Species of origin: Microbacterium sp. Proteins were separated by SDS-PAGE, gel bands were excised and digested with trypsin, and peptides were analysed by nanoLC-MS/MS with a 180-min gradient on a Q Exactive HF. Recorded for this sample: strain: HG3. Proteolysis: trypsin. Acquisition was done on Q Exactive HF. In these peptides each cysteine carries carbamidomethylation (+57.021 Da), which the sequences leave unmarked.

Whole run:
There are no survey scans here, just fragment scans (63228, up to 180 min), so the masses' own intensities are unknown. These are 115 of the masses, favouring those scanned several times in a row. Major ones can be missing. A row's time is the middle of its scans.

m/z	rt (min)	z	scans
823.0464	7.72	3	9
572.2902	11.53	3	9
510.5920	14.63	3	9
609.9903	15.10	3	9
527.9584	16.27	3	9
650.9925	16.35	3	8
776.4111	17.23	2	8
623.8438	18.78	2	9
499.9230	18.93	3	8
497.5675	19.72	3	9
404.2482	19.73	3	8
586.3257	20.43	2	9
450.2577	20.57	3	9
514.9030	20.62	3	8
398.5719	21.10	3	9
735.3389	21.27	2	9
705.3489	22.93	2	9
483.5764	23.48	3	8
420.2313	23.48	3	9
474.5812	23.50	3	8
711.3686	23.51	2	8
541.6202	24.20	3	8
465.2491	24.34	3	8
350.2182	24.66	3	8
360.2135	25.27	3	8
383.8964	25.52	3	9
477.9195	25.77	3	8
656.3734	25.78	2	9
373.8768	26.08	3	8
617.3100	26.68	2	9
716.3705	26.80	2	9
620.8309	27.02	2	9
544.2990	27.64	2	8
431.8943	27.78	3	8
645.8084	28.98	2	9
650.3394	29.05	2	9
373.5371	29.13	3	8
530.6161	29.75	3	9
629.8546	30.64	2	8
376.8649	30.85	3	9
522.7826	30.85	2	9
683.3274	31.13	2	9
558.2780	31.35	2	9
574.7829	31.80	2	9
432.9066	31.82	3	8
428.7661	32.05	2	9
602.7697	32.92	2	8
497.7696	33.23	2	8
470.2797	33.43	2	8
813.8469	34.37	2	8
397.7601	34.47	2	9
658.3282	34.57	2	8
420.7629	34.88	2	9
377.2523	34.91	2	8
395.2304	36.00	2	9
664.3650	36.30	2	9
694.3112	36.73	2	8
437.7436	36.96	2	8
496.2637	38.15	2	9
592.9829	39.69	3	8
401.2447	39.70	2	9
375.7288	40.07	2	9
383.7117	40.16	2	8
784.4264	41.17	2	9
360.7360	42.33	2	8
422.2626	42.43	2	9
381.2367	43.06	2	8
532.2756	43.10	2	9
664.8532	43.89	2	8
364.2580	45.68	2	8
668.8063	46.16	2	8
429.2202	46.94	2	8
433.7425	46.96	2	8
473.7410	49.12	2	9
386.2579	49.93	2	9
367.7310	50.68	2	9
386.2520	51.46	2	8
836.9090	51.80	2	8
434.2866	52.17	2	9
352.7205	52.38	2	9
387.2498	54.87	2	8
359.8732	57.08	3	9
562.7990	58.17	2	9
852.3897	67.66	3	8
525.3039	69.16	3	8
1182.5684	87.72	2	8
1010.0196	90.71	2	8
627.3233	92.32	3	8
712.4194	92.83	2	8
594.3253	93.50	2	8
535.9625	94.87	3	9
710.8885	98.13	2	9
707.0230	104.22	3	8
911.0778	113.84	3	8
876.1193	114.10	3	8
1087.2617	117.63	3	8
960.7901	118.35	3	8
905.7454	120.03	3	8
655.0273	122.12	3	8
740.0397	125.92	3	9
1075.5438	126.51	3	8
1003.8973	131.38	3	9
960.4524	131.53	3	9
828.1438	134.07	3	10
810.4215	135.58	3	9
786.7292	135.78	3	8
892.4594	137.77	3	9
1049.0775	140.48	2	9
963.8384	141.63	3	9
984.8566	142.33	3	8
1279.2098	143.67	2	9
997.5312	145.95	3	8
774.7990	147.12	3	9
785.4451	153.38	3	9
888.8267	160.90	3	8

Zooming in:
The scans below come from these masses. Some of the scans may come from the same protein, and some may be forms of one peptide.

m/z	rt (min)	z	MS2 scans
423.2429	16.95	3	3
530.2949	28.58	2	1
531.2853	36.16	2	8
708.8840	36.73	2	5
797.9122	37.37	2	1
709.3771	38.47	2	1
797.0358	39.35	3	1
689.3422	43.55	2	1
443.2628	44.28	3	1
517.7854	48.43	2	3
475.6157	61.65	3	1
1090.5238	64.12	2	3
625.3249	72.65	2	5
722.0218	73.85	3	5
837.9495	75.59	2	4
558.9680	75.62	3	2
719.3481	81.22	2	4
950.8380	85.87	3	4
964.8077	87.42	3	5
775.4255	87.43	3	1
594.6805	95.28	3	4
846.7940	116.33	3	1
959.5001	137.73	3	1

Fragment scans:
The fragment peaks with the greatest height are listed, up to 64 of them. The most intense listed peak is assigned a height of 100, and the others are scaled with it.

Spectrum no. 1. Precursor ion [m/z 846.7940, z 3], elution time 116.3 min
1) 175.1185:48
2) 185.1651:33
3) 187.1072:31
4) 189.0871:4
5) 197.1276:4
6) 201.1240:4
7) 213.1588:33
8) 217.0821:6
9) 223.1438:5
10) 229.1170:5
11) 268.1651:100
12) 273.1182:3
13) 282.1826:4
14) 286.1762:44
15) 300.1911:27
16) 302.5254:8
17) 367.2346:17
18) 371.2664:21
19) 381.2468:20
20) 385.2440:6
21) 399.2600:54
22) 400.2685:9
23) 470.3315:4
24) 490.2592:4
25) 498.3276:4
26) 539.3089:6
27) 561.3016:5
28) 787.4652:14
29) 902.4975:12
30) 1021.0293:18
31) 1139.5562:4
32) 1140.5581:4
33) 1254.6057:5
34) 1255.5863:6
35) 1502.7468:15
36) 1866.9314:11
Interpreted peaks:
175.1185 y1
185.1651 internal VI-CO
187.1072 b2
197.1276 internal VP
201.1240 internal SL
213.1588 internal VI
229.1170 internal DL
268.1651 b3-H2O
273.1182 y2-NH3
282.1826 internal SVI-H2O
286.1762 b3
300.1911 internal SVI
371.2664 a4
381.2468 b4-H2O
385.2440 internal LIAS
399.2600 b4
470.3315 a5
490.2592 y4
498.3276 b5
539.3089 internal PVWR
561.3016 y5
787.4652 y7
902.4975 y8
1021.0293 y18++
1502.7468 y14
Ranking:
#1 VSVIVPVWRPGPSFDDLIASLDR: probable

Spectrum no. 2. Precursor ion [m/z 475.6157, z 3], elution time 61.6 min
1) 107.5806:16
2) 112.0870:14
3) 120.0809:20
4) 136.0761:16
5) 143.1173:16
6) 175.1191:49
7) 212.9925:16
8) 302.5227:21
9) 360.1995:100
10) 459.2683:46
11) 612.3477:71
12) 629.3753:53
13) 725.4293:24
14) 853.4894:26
Interpreted peaks:
112.0870 immonium R-NH3
175.1191 y1
360.1995 y4
459.2683 y5
612.3477 b6
629.3753 y7
725.4293 b7
853.4894 b9
Ranking:
#1 RGEIVGLAGLVGAGR: secure

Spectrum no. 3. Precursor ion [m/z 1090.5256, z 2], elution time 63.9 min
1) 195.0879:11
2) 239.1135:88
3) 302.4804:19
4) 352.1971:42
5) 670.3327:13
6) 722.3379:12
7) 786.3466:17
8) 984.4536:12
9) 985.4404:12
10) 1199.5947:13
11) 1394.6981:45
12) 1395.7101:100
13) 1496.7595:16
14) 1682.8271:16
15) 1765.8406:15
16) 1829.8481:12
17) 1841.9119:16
Interpreted peaks:
239.1135 b2
352.1971 b3
670.3327 y6
786.3466 b7
984.4536 y9
1394.6981 y13
Ranking:
#1 THLM(+15.99)DATPVTLGQEFGGYAR: probable

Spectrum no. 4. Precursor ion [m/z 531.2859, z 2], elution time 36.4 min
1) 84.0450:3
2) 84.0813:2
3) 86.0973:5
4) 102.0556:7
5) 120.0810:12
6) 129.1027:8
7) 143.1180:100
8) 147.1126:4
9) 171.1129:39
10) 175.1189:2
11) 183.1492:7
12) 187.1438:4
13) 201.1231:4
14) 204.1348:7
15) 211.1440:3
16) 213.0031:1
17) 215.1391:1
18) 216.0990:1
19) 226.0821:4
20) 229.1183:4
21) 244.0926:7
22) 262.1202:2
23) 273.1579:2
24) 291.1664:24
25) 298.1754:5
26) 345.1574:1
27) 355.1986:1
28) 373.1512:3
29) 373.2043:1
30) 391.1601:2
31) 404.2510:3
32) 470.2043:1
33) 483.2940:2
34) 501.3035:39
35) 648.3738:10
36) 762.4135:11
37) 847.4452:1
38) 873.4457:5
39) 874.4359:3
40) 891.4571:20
Interpreted peaks:
84.0450 immonium E-H2O
84.0813 immonium K-NH3
86.0973 immonium L/I
102.0556 immonium E
120.0810 immonium F
129.1027 y1-H2O
143.1180 a2
147.1126 y1
171.1129 b2
183.1492 internal PI-CO
201.1231 internal IS
204.1348 y2
211.1440 internal PI
216.0990 internal EN-CO
226.0821 internal EN-H2O
229.1183 internal VE
244.0926 internal EN
262.1202 internal NF
273.1579 y3-H2O
291.1664 y3
298.1754 internal PIS
355.1986 internal PISG
373.1512 internal ENF-H2O
391.1601 internal ENF
404.2510 y4
483.2940 y5-H2O
501.3035 y5
648.3738 y6
762.4135 y7
873.4457 y8-H2O
874.4359 y8-NH3
891.4571 y8
Ranking:
#1 AVENFPISGK: secure

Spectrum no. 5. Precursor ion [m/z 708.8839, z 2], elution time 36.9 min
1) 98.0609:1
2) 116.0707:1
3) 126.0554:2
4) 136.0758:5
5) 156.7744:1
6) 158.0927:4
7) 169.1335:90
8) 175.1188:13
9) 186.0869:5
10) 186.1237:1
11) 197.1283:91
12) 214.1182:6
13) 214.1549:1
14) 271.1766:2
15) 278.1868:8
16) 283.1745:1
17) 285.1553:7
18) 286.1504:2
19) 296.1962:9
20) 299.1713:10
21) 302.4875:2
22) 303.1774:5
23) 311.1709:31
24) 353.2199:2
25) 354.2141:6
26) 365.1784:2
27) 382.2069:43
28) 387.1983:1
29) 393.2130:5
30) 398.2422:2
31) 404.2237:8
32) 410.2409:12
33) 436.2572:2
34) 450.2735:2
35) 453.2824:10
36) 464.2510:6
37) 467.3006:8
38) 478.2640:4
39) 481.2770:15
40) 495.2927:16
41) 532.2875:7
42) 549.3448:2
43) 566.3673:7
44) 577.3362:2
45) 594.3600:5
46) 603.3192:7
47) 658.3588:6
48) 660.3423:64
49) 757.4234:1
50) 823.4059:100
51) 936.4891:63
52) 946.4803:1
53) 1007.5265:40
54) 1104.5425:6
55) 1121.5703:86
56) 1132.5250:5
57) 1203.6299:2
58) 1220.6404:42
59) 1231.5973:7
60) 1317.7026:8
Interpreted peaks:
136.0758 immonium Y
158.0927 y1-NH3
169.1335 a2
175.1188 y1
186.0869 internal NA
186.1237 internal VN-CO
197.1283 b2
214.1182 internal VN
278.1868 b3-H2O
285.1553 internal VNA
286.1504 y2-NH3
296.1962 b3
299.1713 internal NAL
303.1774 y2
311.1709 internal PVN
382.2069 internal PVNA
387.1983 y3-NH3
393.2130 b4-NH3
398.2422 internal VNAL
404.2237 y3
410.2409 b4
453.2824 a5
464.2510 b5-NH3
481.2770 b5
495.2927 internal PVNAL
532.2875 y4
566.3673 a6
577.3362 b6-NH3
594.3600 b6
603.3192 y5
658.3588 internal PVNALY
660.3423 y6
757.4234 b7
823.4059 y7
936.4891 y8
1007.5265 y9
1104.5425 y10-NH3
1121.5703 y10
1220.6404 y11
Ranking:
#1 VPVNALYGAQTQR: secure

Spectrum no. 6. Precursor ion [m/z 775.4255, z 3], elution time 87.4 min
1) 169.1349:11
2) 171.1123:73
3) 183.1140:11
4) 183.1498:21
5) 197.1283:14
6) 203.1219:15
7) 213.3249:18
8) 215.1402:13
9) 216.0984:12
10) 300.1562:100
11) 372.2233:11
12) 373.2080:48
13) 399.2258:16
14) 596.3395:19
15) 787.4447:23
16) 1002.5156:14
Interpreted peaks:
169.1349 internal VP-CO
171.1123 b2
197.1283 internal VP
216.0984 internal NT
300.1562 b3
373.2080 y3
399.2258 b4
787.4447 y7
1002.5156 y9
Ranking:
#1 VAEVPLGGTAVGTGINTPLGFPQ(+0.98)K: probable

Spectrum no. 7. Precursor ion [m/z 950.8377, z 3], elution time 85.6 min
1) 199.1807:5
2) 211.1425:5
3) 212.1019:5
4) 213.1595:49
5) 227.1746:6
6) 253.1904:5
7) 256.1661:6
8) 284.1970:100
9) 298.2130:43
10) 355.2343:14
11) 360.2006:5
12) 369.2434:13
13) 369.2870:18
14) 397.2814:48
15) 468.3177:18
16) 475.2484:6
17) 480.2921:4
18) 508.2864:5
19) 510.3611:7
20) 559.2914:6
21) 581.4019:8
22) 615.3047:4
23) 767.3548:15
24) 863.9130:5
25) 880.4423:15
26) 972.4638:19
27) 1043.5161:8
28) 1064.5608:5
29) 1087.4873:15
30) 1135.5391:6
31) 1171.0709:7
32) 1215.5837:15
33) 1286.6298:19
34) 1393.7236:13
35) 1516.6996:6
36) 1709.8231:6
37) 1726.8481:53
Interpreted peaks:
199.1807 internal LL-CO
211.1425 internal LP
213.1595 b2
227.1746 internal LL
256.1661 internal LAA
284.1970 b3
298.2130 internal IAL
360.2006 y3
369.2870 a4
397.2814 b4
510.3611 b5
559.2914 y5
581.4019 b6
863.9130 y15++
972.4638 y8
1087.4873 y9
1135.5391 y20++
1171.0709 y21++
1215.5837 y10
1286.6298 y11
1516.6996 y13
1709.8231 y15-NH3
1726.8481 y15
Ranking:
#1 VIALLAAETELPITEAKDHFEAQANR: secure

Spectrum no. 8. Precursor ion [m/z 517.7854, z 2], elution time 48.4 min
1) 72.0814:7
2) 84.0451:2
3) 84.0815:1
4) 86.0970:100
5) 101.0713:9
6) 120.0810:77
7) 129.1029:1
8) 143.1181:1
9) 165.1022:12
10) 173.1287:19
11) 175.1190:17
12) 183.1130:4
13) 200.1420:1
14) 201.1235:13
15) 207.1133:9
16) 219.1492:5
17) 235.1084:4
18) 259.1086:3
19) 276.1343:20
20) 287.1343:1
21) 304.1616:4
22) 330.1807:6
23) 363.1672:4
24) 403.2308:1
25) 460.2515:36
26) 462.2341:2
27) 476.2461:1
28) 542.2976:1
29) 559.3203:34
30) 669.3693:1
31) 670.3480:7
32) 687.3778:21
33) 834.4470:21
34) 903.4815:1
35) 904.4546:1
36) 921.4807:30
Interpreted peaks:
72.0814 immonium V
84.0451 immonium E-H2O
86.0970 immonium L/I
101.0713 immonium Q
120.0810 immonium F
173.1287 a2
175.1190 y1
183.1130 b2-H2O
201.1235 b2
207.1133 internal SF-CO
235.1084 internal SF
276.1343 internal FQ
287.1343 y2-NH3
304.1616 y2
330.1807 b3-H2O
363.1672 internal SFQ
403.2308 y3
460.2515 y4
462.2341 internal SFQV
476.2461 b4
542.2976 y5-NH3
559.3203 y5
669.3693 y6-H2O
670.3480 y6-NH3
687.3778 y6
834.4470 y7
904.4546 y8-NH3
921.4807 y8
Ranking:
#1 ISFQVGVER: secure

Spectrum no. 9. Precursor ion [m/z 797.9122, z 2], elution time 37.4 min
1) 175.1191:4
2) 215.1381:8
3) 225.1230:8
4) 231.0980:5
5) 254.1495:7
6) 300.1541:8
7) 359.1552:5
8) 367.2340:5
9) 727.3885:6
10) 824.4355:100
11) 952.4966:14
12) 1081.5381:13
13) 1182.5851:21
Interpreted peaks:
175.1191 y1
215.1381 a2
225.1230 b2-H2O
231.0980 internal TE
300.1541 b3
359.1552 internal TEQ
727.3885 y8
824.4355 y9
952.4966 y10
1081.5381 y11
1182.5851 y12
Ranking:
#1 ELGLTEQPPAAGGAQR: probable

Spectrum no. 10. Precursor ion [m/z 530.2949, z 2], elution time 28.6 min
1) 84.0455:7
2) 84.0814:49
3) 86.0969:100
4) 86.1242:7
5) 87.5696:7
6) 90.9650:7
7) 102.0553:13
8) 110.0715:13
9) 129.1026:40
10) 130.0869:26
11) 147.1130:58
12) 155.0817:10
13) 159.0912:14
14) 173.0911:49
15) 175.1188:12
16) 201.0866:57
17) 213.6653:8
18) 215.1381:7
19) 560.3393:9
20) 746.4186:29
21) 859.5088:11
Interpreted peaks:
84.0455 immonium E-H2O
84.0814 immonium K-NH3
86.0969 immonium L/I
102.0553 immonium E
129.1026 y1-H2O
130.0869 y1-NH3
147.1130 y1
159.0912 immonium W
173.0911 a2
201.0866 b2
560.3393 y5
746.4186 y6
859.5088 y7
Ranking:
#1 AELWKDAVK: secure

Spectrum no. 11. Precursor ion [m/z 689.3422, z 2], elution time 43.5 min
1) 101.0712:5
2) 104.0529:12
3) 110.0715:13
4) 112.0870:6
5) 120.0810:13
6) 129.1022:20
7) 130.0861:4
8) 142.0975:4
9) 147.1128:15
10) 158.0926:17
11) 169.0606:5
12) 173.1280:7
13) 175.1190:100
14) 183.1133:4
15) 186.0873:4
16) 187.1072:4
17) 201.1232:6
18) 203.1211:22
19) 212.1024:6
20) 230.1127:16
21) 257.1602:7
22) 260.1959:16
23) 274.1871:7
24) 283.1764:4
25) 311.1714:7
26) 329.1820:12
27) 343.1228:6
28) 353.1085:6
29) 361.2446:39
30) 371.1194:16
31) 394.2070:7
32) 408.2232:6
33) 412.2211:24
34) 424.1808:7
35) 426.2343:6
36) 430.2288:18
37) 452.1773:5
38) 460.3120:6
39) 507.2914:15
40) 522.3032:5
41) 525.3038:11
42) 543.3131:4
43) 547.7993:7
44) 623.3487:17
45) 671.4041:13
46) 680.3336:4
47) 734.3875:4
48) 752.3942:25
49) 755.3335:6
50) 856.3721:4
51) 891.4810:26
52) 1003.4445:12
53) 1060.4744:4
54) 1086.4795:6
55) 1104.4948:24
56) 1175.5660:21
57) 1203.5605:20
Interpreted peaks:
101.0712 immonium Q
112.0870 immonium R-NH3
120.0810 immonium F
158.0926 y1-NH3
169.0606 b2
173.1280 internal TV-CO
175.1190 y1
183.1133 internal TV-H2O
187.1072 internal SV
201.1232 internal TV
257.1602 y2-NH3
274.1871 y2
343.1228 a4
353.1085 b4-H2O
371.1194 b4
452.1773 b5-H2O
522.3032 y4
547.7993 y9++
623.3487 y5
680.3336 prec-H2O++
734.3875 y6-H2O
752.3942 y6
755.3335 b7
856.3721 b8
1003.4445 b9
1086.4795 b10-H2O
1104.4948 b10
1175.5660 a11
1203.5605 b11
Ranking:
#1 (-17.03)-QGDSVRETFTVR: secure

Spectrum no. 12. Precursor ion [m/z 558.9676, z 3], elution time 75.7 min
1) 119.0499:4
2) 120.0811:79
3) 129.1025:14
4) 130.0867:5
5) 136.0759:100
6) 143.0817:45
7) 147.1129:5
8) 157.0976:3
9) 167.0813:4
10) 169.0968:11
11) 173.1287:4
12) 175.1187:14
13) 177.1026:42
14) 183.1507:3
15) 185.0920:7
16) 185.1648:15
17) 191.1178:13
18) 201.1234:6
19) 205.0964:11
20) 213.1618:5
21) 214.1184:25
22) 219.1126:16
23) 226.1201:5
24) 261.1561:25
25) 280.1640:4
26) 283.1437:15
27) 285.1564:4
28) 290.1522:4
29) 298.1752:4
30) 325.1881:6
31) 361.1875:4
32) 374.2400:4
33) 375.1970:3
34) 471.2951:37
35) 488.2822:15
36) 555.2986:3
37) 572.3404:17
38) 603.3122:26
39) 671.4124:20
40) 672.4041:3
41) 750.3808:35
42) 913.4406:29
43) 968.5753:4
Interpreted peaks:
120.0811 immonium F
129.1025 y1-H2O
130.0867 y1-NH3
143.0817 b2
147.1129 y1
214.1184 b3
261.1561 y2
280.1640 internal PSI-H2O
290.1522 internal AAF
298.1752 internal PSI
325.1881 internal PLN
361.1875 b4
374.2400 y3
471.2951 y4
572.3404 y5
671.4124 y6
968.5753 y9
Ranking:
#1 AAAFAGMSPSIVTPLNK: secure
Probably co-isolated: GFYFDLAER (2+, m/z 559.27): y1 175.1187, b2 205.0964, y3 375.1970, y4 488.2822, y5 603.3122, y6 750.3808, y7 913.4406

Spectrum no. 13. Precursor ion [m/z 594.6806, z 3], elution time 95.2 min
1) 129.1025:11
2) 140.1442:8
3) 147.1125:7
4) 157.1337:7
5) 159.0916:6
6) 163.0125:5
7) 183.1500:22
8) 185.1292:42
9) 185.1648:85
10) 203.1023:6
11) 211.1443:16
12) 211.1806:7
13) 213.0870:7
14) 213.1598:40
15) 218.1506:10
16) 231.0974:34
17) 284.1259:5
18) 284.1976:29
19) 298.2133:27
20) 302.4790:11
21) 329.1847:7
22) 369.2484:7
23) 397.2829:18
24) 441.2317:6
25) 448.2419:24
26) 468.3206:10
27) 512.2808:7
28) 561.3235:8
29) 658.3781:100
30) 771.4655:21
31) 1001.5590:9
Relative to scan 7, this peptide measures about 1068.47 Da lighter. Shared peaks include scan 7's b2, b3 and b4. Shifted by that mass: that scan's y10 to 147.1125 (y1 here), y15 to 658.3781 (y6 here).
Interpreted peaks:
129.1025 y1-H2O
147.1125 y1
157.1337 internal IA-CO
183.1500 internal LP-CO
185.1292 internal IA
185.1648 a2
203.1023 internal ET-CO
211.1443 internal LP
213.0870 internal ET-H2O
213.1598 b2
218.1506 y2
231.0974 internal ET
284.1976 b3
298.2133 internal IAL
329.1847 y3-H2O
369.2484 internal ALLA
397.2829 b4
448.2419 y4
561.3235 y5
658.3781 y6
771.4655 y7
1001.5590 y9
Ranking:
#1 VIALLAAETELPITEAK: secure

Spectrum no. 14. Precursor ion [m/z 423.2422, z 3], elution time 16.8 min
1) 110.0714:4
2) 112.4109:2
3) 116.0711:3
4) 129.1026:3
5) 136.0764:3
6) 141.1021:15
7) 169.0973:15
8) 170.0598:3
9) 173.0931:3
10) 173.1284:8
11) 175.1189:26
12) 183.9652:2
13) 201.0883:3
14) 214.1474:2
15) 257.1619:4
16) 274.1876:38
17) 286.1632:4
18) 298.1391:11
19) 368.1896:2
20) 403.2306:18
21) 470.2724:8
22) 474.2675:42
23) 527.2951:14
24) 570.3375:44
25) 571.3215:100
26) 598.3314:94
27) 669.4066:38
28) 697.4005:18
Interpreted peaks:
141.1021 internal PA-CO
169.0973 internal PA
173.0931 internal AE-CO
175.1189 y1
201.0883 internal AE
257.1619 y2-NH3
274.1876 y2
286.1632 y5++
298.1391 internal PAE
403.2306 y3
470.2724 b4
474.2675 y4
527.2951 b5
570.3375 a6
571.3215 y5
598.3314 b6
669.4066 a7
697.4005 b7
Ranking:
#1 LRAEGAVPAEVR: secure

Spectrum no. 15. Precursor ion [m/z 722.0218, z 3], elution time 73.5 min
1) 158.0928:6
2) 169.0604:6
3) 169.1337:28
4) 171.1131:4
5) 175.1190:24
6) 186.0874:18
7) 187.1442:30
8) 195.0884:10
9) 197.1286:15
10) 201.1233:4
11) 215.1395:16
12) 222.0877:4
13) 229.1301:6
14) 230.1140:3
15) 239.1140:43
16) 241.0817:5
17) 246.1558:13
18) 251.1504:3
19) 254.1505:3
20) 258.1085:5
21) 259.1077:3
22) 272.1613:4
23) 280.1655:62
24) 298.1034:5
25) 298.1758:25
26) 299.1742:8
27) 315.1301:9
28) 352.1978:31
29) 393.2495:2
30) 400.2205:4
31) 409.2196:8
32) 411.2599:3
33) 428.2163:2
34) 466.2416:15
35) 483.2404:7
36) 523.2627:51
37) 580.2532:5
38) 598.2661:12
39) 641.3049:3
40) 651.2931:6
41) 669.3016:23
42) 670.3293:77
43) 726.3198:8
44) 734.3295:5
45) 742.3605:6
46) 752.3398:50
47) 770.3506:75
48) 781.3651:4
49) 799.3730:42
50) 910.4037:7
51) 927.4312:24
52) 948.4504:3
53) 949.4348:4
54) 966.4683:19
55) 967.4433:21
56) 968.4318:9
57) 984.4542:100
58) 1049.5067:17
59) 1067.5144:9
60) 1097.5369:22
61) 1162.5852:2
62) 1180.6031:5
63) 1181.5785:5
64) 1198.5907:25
Relative to scan 3, this peptide measures about 15.99 Da lighter. Shared peaks include scan 3's b2, b3, y6 and y9. Moved by the same mass: scan 3's b7 to 770.3506.
Interpreted peaks:
158.0928 y1-NH3
169.1337 internal PV-CO
171.1131 internal LG
175.1190 y1
186.0874 internal GQ
187.1442 internal TL-CO
197.1286 internal PV
201.1233 internal VT
215.1395 internal TL
229.1301 y2-NH3
230.1140 internal QE-CO
239.1140 b2
246.1558 y2
251.1504 internal HL
254.1505 internal TLG-H2O
258.1085 internal QE
272.1613 internal TLG
280.1655 internal TPV-H2O
298.1758 internal TPV
299.1742 internal LGQ
315.1301 internal GQE
352.1978 b3
400.2205 internal TLGQ
409.2196 y3
411.2599 internal PVTL
428.2163 internal LGQE
466.2416 y4
483.2404 b4
523.2627 y5
580.2532 b5-H2O
598.2661 b5
641.3049 a6
651.2931 b6-H2O
669.3016 b6
670.3293 y6
742.3605 a7
752.3398 b7-H2O
770.3506 b7
781.3651 y7-H2O
799.3730 y7
910.4037 y8-NH3
927.4312 y8
966.4683 b9
984.4542 y9
1049.5067 b10-H2O
1067.5144 b10
1097.5369 y10
1162.5852 b11-H2O
1180.6031 b11
1198.5907 y11
Ranking:
#1 THLMDATPVTLGQEFGGYAR: secure

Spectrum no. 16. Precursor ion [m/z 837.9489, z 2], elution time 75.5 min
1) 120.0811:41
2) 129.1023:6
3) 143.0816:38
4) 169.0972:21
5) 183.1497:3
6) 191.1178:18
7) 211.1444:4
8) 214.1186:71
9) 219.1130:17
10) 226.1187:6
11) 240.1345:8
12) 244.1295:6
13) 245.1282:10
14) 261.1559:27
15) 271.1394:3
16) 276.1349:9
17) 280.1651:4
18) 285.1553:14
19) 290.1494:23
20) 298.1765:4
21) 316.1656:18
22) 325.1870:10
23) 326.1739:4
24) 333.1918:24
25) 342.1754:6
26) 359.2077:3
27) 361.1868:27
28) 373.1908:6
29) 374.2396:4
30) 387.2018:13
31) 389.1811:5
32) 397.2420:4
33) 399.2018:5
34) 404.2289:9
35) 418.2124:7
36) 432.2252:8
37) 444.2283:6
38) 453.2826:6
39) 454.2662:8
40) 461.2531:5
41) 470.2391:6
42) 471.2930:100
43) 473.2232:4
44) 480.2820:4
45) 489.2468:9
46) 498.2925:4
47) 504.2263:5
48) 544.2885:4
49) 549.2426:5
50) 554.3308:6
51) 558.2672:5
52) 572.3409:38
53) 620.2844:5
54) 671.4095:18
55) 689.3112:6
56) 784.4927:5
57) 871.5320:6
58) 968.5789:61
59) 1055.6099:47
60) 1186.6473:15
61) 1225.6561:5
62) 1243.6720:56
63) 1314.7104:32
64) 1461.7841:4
Same neutral mass as scan 12, at another charge and at about the same time. The peaks in common include that scan's b3, b4, y2, y3, y4, y5, y6 and y9.
Interpreted peaks:
120.0811 immonium F
129.1023 y1-H2O
143.0816 b2
183.1497 internal PL-CO
191.1178 internal AF-CO
211.1444 internal PL
214.1186 b3
219.1130 internal AF
244.1295 y2-NH3
261.1559 y2
276.1349 internal FAG
280.1651 internal PSI-H2O
290.1494 internal AAF
298.1765 internal PSI
325.1870 internal PLN
333.1918 a4
361.1868 b4
374.2396 y3
397.2420 internal PSIV
404.2289 a5
432.2252 b5
453.2826 y4-H2O
454.2662 y4-NH3
461.2531 a6
471.2930 y4
489.2468 b6
498.2925 internal PSIVT
554.3308 y5-H2O
572.3409 y5
620.2844 b7
671.4095 y6
689.3112 b8-H2O
784.4927 y7
871.5320 y8
968.5789 y9
1055.6099 y10
1186.6473 y11
1225.6561 y12-H2O
1243.6720 y12
1314.7104 y13
1461.7841 y14
Ranking:
#1 AAAFAGMSPSIVTPLNK: secure

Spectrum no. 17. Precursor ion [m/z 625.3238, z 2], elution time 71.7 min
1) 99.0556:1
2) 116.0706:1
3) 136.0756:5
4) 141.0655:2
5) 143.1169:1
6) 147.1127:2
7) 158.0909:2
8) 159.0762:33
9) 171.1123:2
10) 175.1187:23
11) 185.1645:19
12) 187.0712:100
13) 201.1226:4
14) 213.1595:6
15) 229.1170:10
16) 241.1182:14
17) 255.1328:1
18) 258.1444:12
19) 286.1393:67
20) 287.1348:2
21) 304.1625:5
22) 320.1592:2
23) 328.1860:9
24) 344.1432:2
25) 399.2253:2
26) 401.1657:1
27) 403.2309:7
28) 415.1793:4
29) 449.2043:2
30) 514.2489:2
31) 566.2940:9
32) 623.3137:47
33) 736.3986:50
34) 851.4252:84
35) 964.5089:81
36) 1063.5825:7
Interpreted peaks:
136.0756 immonium Y
143.1169 internal AV-CO
158.0909 y1-NH3
159.0762 a2
171.1123 internal AV
175.1187 y1
185.1645 internal VI-CO
187.0712 b2
201.1226 internal ID-CO
213.1595 internal VI
229.1170 internal ID
258.1444 a3
286.1393 b3
287.1348 y2-NH3
304.1625 y2
320.1592 internal GYV
328.1860 internal VID
399.2253 b4
403.2309 y3
449.2043 internal DLGY
514.2489 b5
566.2940 y4
623.3137 y5
736.3986 y6
851.4252 y7
964.5089 y8
1063.5825 y9
Ranking:
#1 DAVIDLGYVER: secure

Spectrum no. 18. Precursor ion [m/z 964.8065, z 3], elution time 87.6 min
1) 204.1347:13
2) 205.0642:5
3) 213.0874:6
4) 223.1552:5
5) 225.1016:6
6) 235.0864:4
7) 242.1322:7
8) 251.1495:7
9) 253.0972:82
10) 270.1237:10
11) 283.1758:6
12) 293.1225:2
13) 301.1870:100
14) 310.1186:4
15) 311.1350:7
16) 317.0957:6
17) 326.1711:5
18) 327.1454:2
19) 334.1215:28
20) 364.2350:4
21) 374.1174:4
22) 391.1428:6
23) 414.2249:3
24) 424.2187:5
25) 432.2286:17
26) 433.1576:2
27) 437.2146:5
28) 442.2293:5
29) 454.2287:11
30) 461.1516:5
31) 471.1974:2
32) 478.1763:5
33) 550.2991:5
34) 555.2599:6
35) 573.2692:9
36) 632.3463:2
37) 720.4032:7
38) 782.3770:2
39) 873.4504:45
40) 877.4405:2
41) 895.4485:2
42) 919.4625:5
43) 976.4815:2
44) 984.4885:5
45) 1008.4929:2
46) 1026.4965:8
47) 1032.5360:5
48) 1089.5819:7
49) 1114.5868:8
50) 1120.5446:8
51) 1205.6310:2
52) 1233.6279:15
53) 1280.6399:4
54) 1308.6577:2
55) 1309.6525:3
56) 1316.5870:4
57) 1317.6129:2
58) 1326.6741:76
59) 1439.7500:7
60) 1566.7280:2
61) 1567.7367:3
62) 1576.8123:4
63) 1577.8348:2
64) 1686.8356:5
Interpreted peaks:
204.1347 y2
205.0642 internal M(+15.99)G
213.0874 internal PD
223.1552 internal LH-CO
251.1495 internal LH
270.1237 b2-CH4SO
283.1758 y3-H2O
301.1870 y3
326.1711 internal IPD
327.1454 b3-CH4SO
334.1215 b2
364.2350 internal LHI
391.1428 b3
432.2286 y4
437.2146 internal GELH
442.2293 internal PGSSI
454.2287 internal PDLQ
471.1974 b5-CH4SO
478.1763 b4
573.2692 internal PGSSIM
632.3463 y6
873.4504 y9
984.4885 y10-NH3
1114.5868 y11
1308.6577 y13-H2O
1309.6525 y13-NH3
1316.5870 b13
1326.6741 y13
1439.7500 y14
1566.7280 b15
1567.7367 b15 isotope
1576.8123 y15
Ranking:
#1 WM(+15.99)GSGPNTGLGELHIPDLQPGSSIMPGK: probable

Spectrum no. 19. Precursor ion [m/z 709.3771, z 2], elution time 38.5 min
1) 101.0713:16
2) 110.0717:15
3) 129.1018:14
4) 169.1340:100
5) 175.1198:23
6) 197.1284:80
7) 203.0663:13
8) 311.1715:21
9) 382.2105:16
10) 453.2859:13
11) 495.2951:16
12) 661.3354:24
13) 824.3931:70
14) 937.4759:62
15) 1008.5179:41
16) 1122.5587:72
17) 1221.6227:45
Compared with scan 5, the neutral mass is about 0.99 Da heavier. The peaks in common include that scan's b2 and y1. Shifted by that mass: scan 5's y6 to 661.3354, y7 to 824.3931, y8 to 937.4759, y9 to 1008.5179, y10 to 1122.5587.
Interpreted peaks:
101.0713 immonium Q
169.1340 a2
175.1198 y1
197.1284 b2
311.1715 internal PVN
382.2105 internal PVNA
495.2951 internal PVNAL
661.3354 y6
824.3931 y7
937.4759 y8
1008.5179 y9
1122.5587 y10
1221.6227 y11
Ranking:
#1 VPVNALYGAQTQ(+0.98)R: uncertain
#2 VPVNALYGAQ(+0.98)TQR: uncertain

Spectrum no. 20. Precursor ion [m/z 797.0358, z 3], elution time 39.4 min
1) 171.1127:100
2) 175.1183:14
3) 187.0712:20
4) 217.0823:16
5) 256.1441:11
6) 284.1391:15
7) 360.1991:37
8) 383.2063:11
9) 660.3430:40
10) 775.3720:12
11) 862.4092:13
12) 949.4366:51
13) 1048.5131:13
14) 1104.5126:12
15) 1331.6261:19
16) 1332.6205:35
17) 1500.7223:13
Interpreted peaks:
171.1127 b2
175.1183 y1
187.0712 internal AD
217.0823 internal ES
256.1441 internal PW-CO
284.1391 internal PW
360.1991 y3
383.2063 internal PWV
660.3430 y6
775.3720 y7
862.4092 y8
949.4366 y9
1048.5131 y10
1331.6261 y12
Ranking:
#1 AVADESSETPAPWVSSN(+0.98)GKDGQR: probable

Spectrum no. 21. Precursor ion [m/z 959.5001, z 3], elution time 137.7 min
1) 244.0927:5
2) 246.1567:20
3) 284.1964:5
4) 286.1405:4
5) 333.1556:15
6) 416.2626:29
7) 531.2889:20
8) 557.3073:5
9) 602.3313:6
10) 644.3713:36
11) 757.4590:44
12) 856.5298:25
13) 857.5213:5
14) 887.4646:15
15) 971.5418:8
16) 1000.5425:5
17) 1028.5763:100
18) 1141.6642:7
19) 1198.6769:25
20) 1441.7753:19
Interpreted peaks:
244.0927 internal GGE
246.1567 y2
284.1964 internal AVL
286.1405 internal DAV
333.1556 internal FGQ
416.2626 y4
531.2889 y5
602.3313 b6
644.3713 y6
757.4590 y7
856.5298 y8
887.4646 b9
971.5418 y9
1000.5425 b10
1028.5763 y10
1141.6642 y11
1198.6769 y12
1441.7753 y15
Ranking:
#1 GVFGQIDAVLSGYQGGEGIGDVIIDAVAR: secure

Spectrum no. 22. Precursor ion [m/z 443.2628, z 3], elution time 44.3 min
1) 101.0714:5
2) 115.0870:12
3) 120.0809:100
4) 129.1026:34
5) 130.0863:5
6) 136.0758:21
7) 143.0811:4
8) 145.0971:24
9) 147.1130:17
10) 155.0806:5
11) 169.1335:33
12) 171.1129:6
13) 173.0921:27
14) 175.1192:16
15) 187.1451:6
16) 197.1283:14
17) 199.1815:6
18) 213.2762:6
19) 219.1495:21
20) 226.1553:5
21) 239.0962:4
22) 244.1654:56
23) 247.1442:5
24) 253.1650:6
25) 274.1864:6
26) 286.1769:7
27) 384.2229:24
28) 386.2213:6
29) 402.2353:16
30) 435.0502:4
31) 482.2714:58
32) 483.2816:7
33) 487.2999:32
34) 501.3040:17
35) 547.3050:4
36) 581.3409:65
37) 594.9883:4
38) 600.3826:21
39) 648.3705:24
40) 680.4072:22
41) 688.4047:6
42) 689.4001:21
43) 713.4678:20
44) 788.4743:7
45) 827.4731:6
Interpreted peaks:
120.0809 immonium F
129.1026 y1-H2O
130.0863 y1-NH3
147.1130 y1
175.1192 b3-H2O++
219.1495 internal VF-CO
226.1553 y2-H2O
244.1654 y2
247.1442 internal VF
253.1650 b2-NH3
384.2229 y4-H2O
402.2353 y4
482.2714 b4
483.2816 b9-H2O++
501.3040 y5
581.3409 b5
648.3705 y6
680.4072 b6
827.4731 b7
Ranking:
#1 LRPDVVFVGTPK: secure

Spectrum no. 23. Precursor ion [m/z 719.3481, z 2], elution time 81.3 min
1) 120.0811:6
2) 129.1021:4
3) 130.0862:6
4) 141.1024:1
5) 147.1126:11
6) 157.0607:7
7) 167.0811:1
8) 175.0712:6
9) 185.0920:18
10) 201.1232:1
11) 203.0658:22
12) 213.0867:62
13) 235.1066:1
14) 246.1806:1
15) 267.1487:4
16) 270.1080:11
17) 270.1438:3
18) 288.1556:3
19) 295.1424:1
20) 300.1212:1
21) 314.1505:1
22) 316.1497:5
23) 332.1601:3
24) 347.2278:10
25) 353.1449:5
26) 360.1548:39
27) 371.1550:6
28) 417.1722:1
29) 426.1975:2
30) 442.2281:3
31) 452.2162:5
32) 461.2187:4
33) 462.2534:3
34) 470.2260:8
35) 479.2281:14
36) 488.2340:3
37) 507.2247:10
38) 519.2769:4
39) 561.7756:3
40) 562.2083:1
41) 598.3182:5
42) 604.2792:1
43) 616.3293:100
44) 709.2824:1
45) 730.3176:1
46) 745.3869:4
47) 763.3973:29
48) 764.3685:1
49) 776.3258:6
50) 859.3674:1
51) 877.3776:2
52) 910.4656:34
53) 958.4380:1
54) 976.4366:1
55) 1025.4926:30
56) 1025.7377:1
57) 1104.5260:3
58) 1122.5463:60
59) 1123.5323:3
Interpreted peaks:
120.0811 immonium F
129.1021 y1-H2O
130.0862 y1-NH3
147.1126 y1
175.0712 a2
185.0920 internal PD-CO
201.1232 internal TV
203.0658 b2
213.0867 internal PD
246.1806 y2
267.1487 internal FF-CO
270.1080 internal PGD
288.1556 a3
295.1424 internal FF
316.1497 b3
347.2278 y3
360.1548 internal PDF
371.1550 internal PGDT
462.2534 y4
470.2260 internal PGDTV
507.2247 internal PDFF
519.2769 y5
561.7756 y10++
598.3182 y6-H2O
604.2792 internal PDFFP
616.3293 y6
745.3869 y7-H2O
763.3973 y7
910.4656 y8
958.4380 b9-H2O
976.4366 b9
1025.4926 y9
1104.5260 y10-H2O
1122.5463 y10
Ranking:
#1 SDIPDFFPGDTVK: secure

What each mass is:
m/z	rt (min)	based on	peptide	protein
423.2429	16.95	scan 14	LRAEGAVPAEVR	-
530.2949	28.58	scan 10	AELWKDAVK	fumC
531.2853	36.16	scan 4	AVENFPISGK	fumC
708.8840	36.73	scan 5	VPVNALYGAQTQR	fumC
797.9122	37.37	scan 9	ELGLTEQPPAAGGAQR	-
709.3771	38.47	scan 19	VPVNALYGAQTQ(+0.98)R (site uncertain)	fumC
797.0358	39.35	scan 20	AVADESSETPAPWVSSN(+0.98)GKDGQR	-
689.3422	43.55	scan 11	(-17.03)-QGDSVRETFTVR	rplS
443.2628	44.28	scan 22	LRPDVVFVGTPK	-
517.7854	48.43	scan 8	ISFQVGVER	rplS
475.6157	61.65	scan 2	RGEIVGLAGLVGAGR	-
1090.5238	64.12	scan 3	THLM(+15.99)DATPVTLGQEFGGYAR	fumC
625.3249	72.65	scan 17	DAVIDLGYVER	fumC
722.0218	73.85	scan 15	THLMDATPVTLGQEFGGYAR	fumC
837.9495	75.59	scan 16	AAAFAGMSPSIVTPLNK	fumC
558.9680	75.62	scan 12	AAAFAGMSPSIVTPLNK	fumC
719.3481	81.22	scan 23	SDIPDFFPGDTVK	rplS
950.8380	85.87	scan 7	VIALLAAETELPITEAKDHFEAQANR	fumC
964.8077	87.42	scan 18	WM(+15.99)GSGPNTGLGELHIPDLQPGSSIMPGK	fumC
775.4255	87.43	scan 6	VAEVPLGGTAVGTGINTPLGFPQ(+0.98)K	fumC
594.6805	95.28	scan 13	VIALLAAETELPITEAK	fumC
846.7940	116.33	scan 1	VSVIVPVWRPGPSFDDLIASLDR	-
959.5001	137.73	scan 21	GVFGQIDAVLSGYQGGEGIGDVIIDAVAR	-

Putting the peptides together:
- Scans 3, 4, 5, 6, 7, 10, 12, 13, 15, 16, 17, 18 and 19: 10 peptides of Fumarate hydratase class II (fumC, A0AAD3X3T4, Microbacterium maritypicum). These scans cover residues 18-40, 171-179, 183-202, 218-267, 293-320, 394-410 and 433-443 of its 464 residues.
- Scans 8, 11 and 23: 3 peptides of Large ribosomal subunit protein bL19 (rplS, A0A4Y4B2M0, Microbacterium maritypicum). These scans cover residues 20-32, 56-67 and 69-77 of its 121 residues.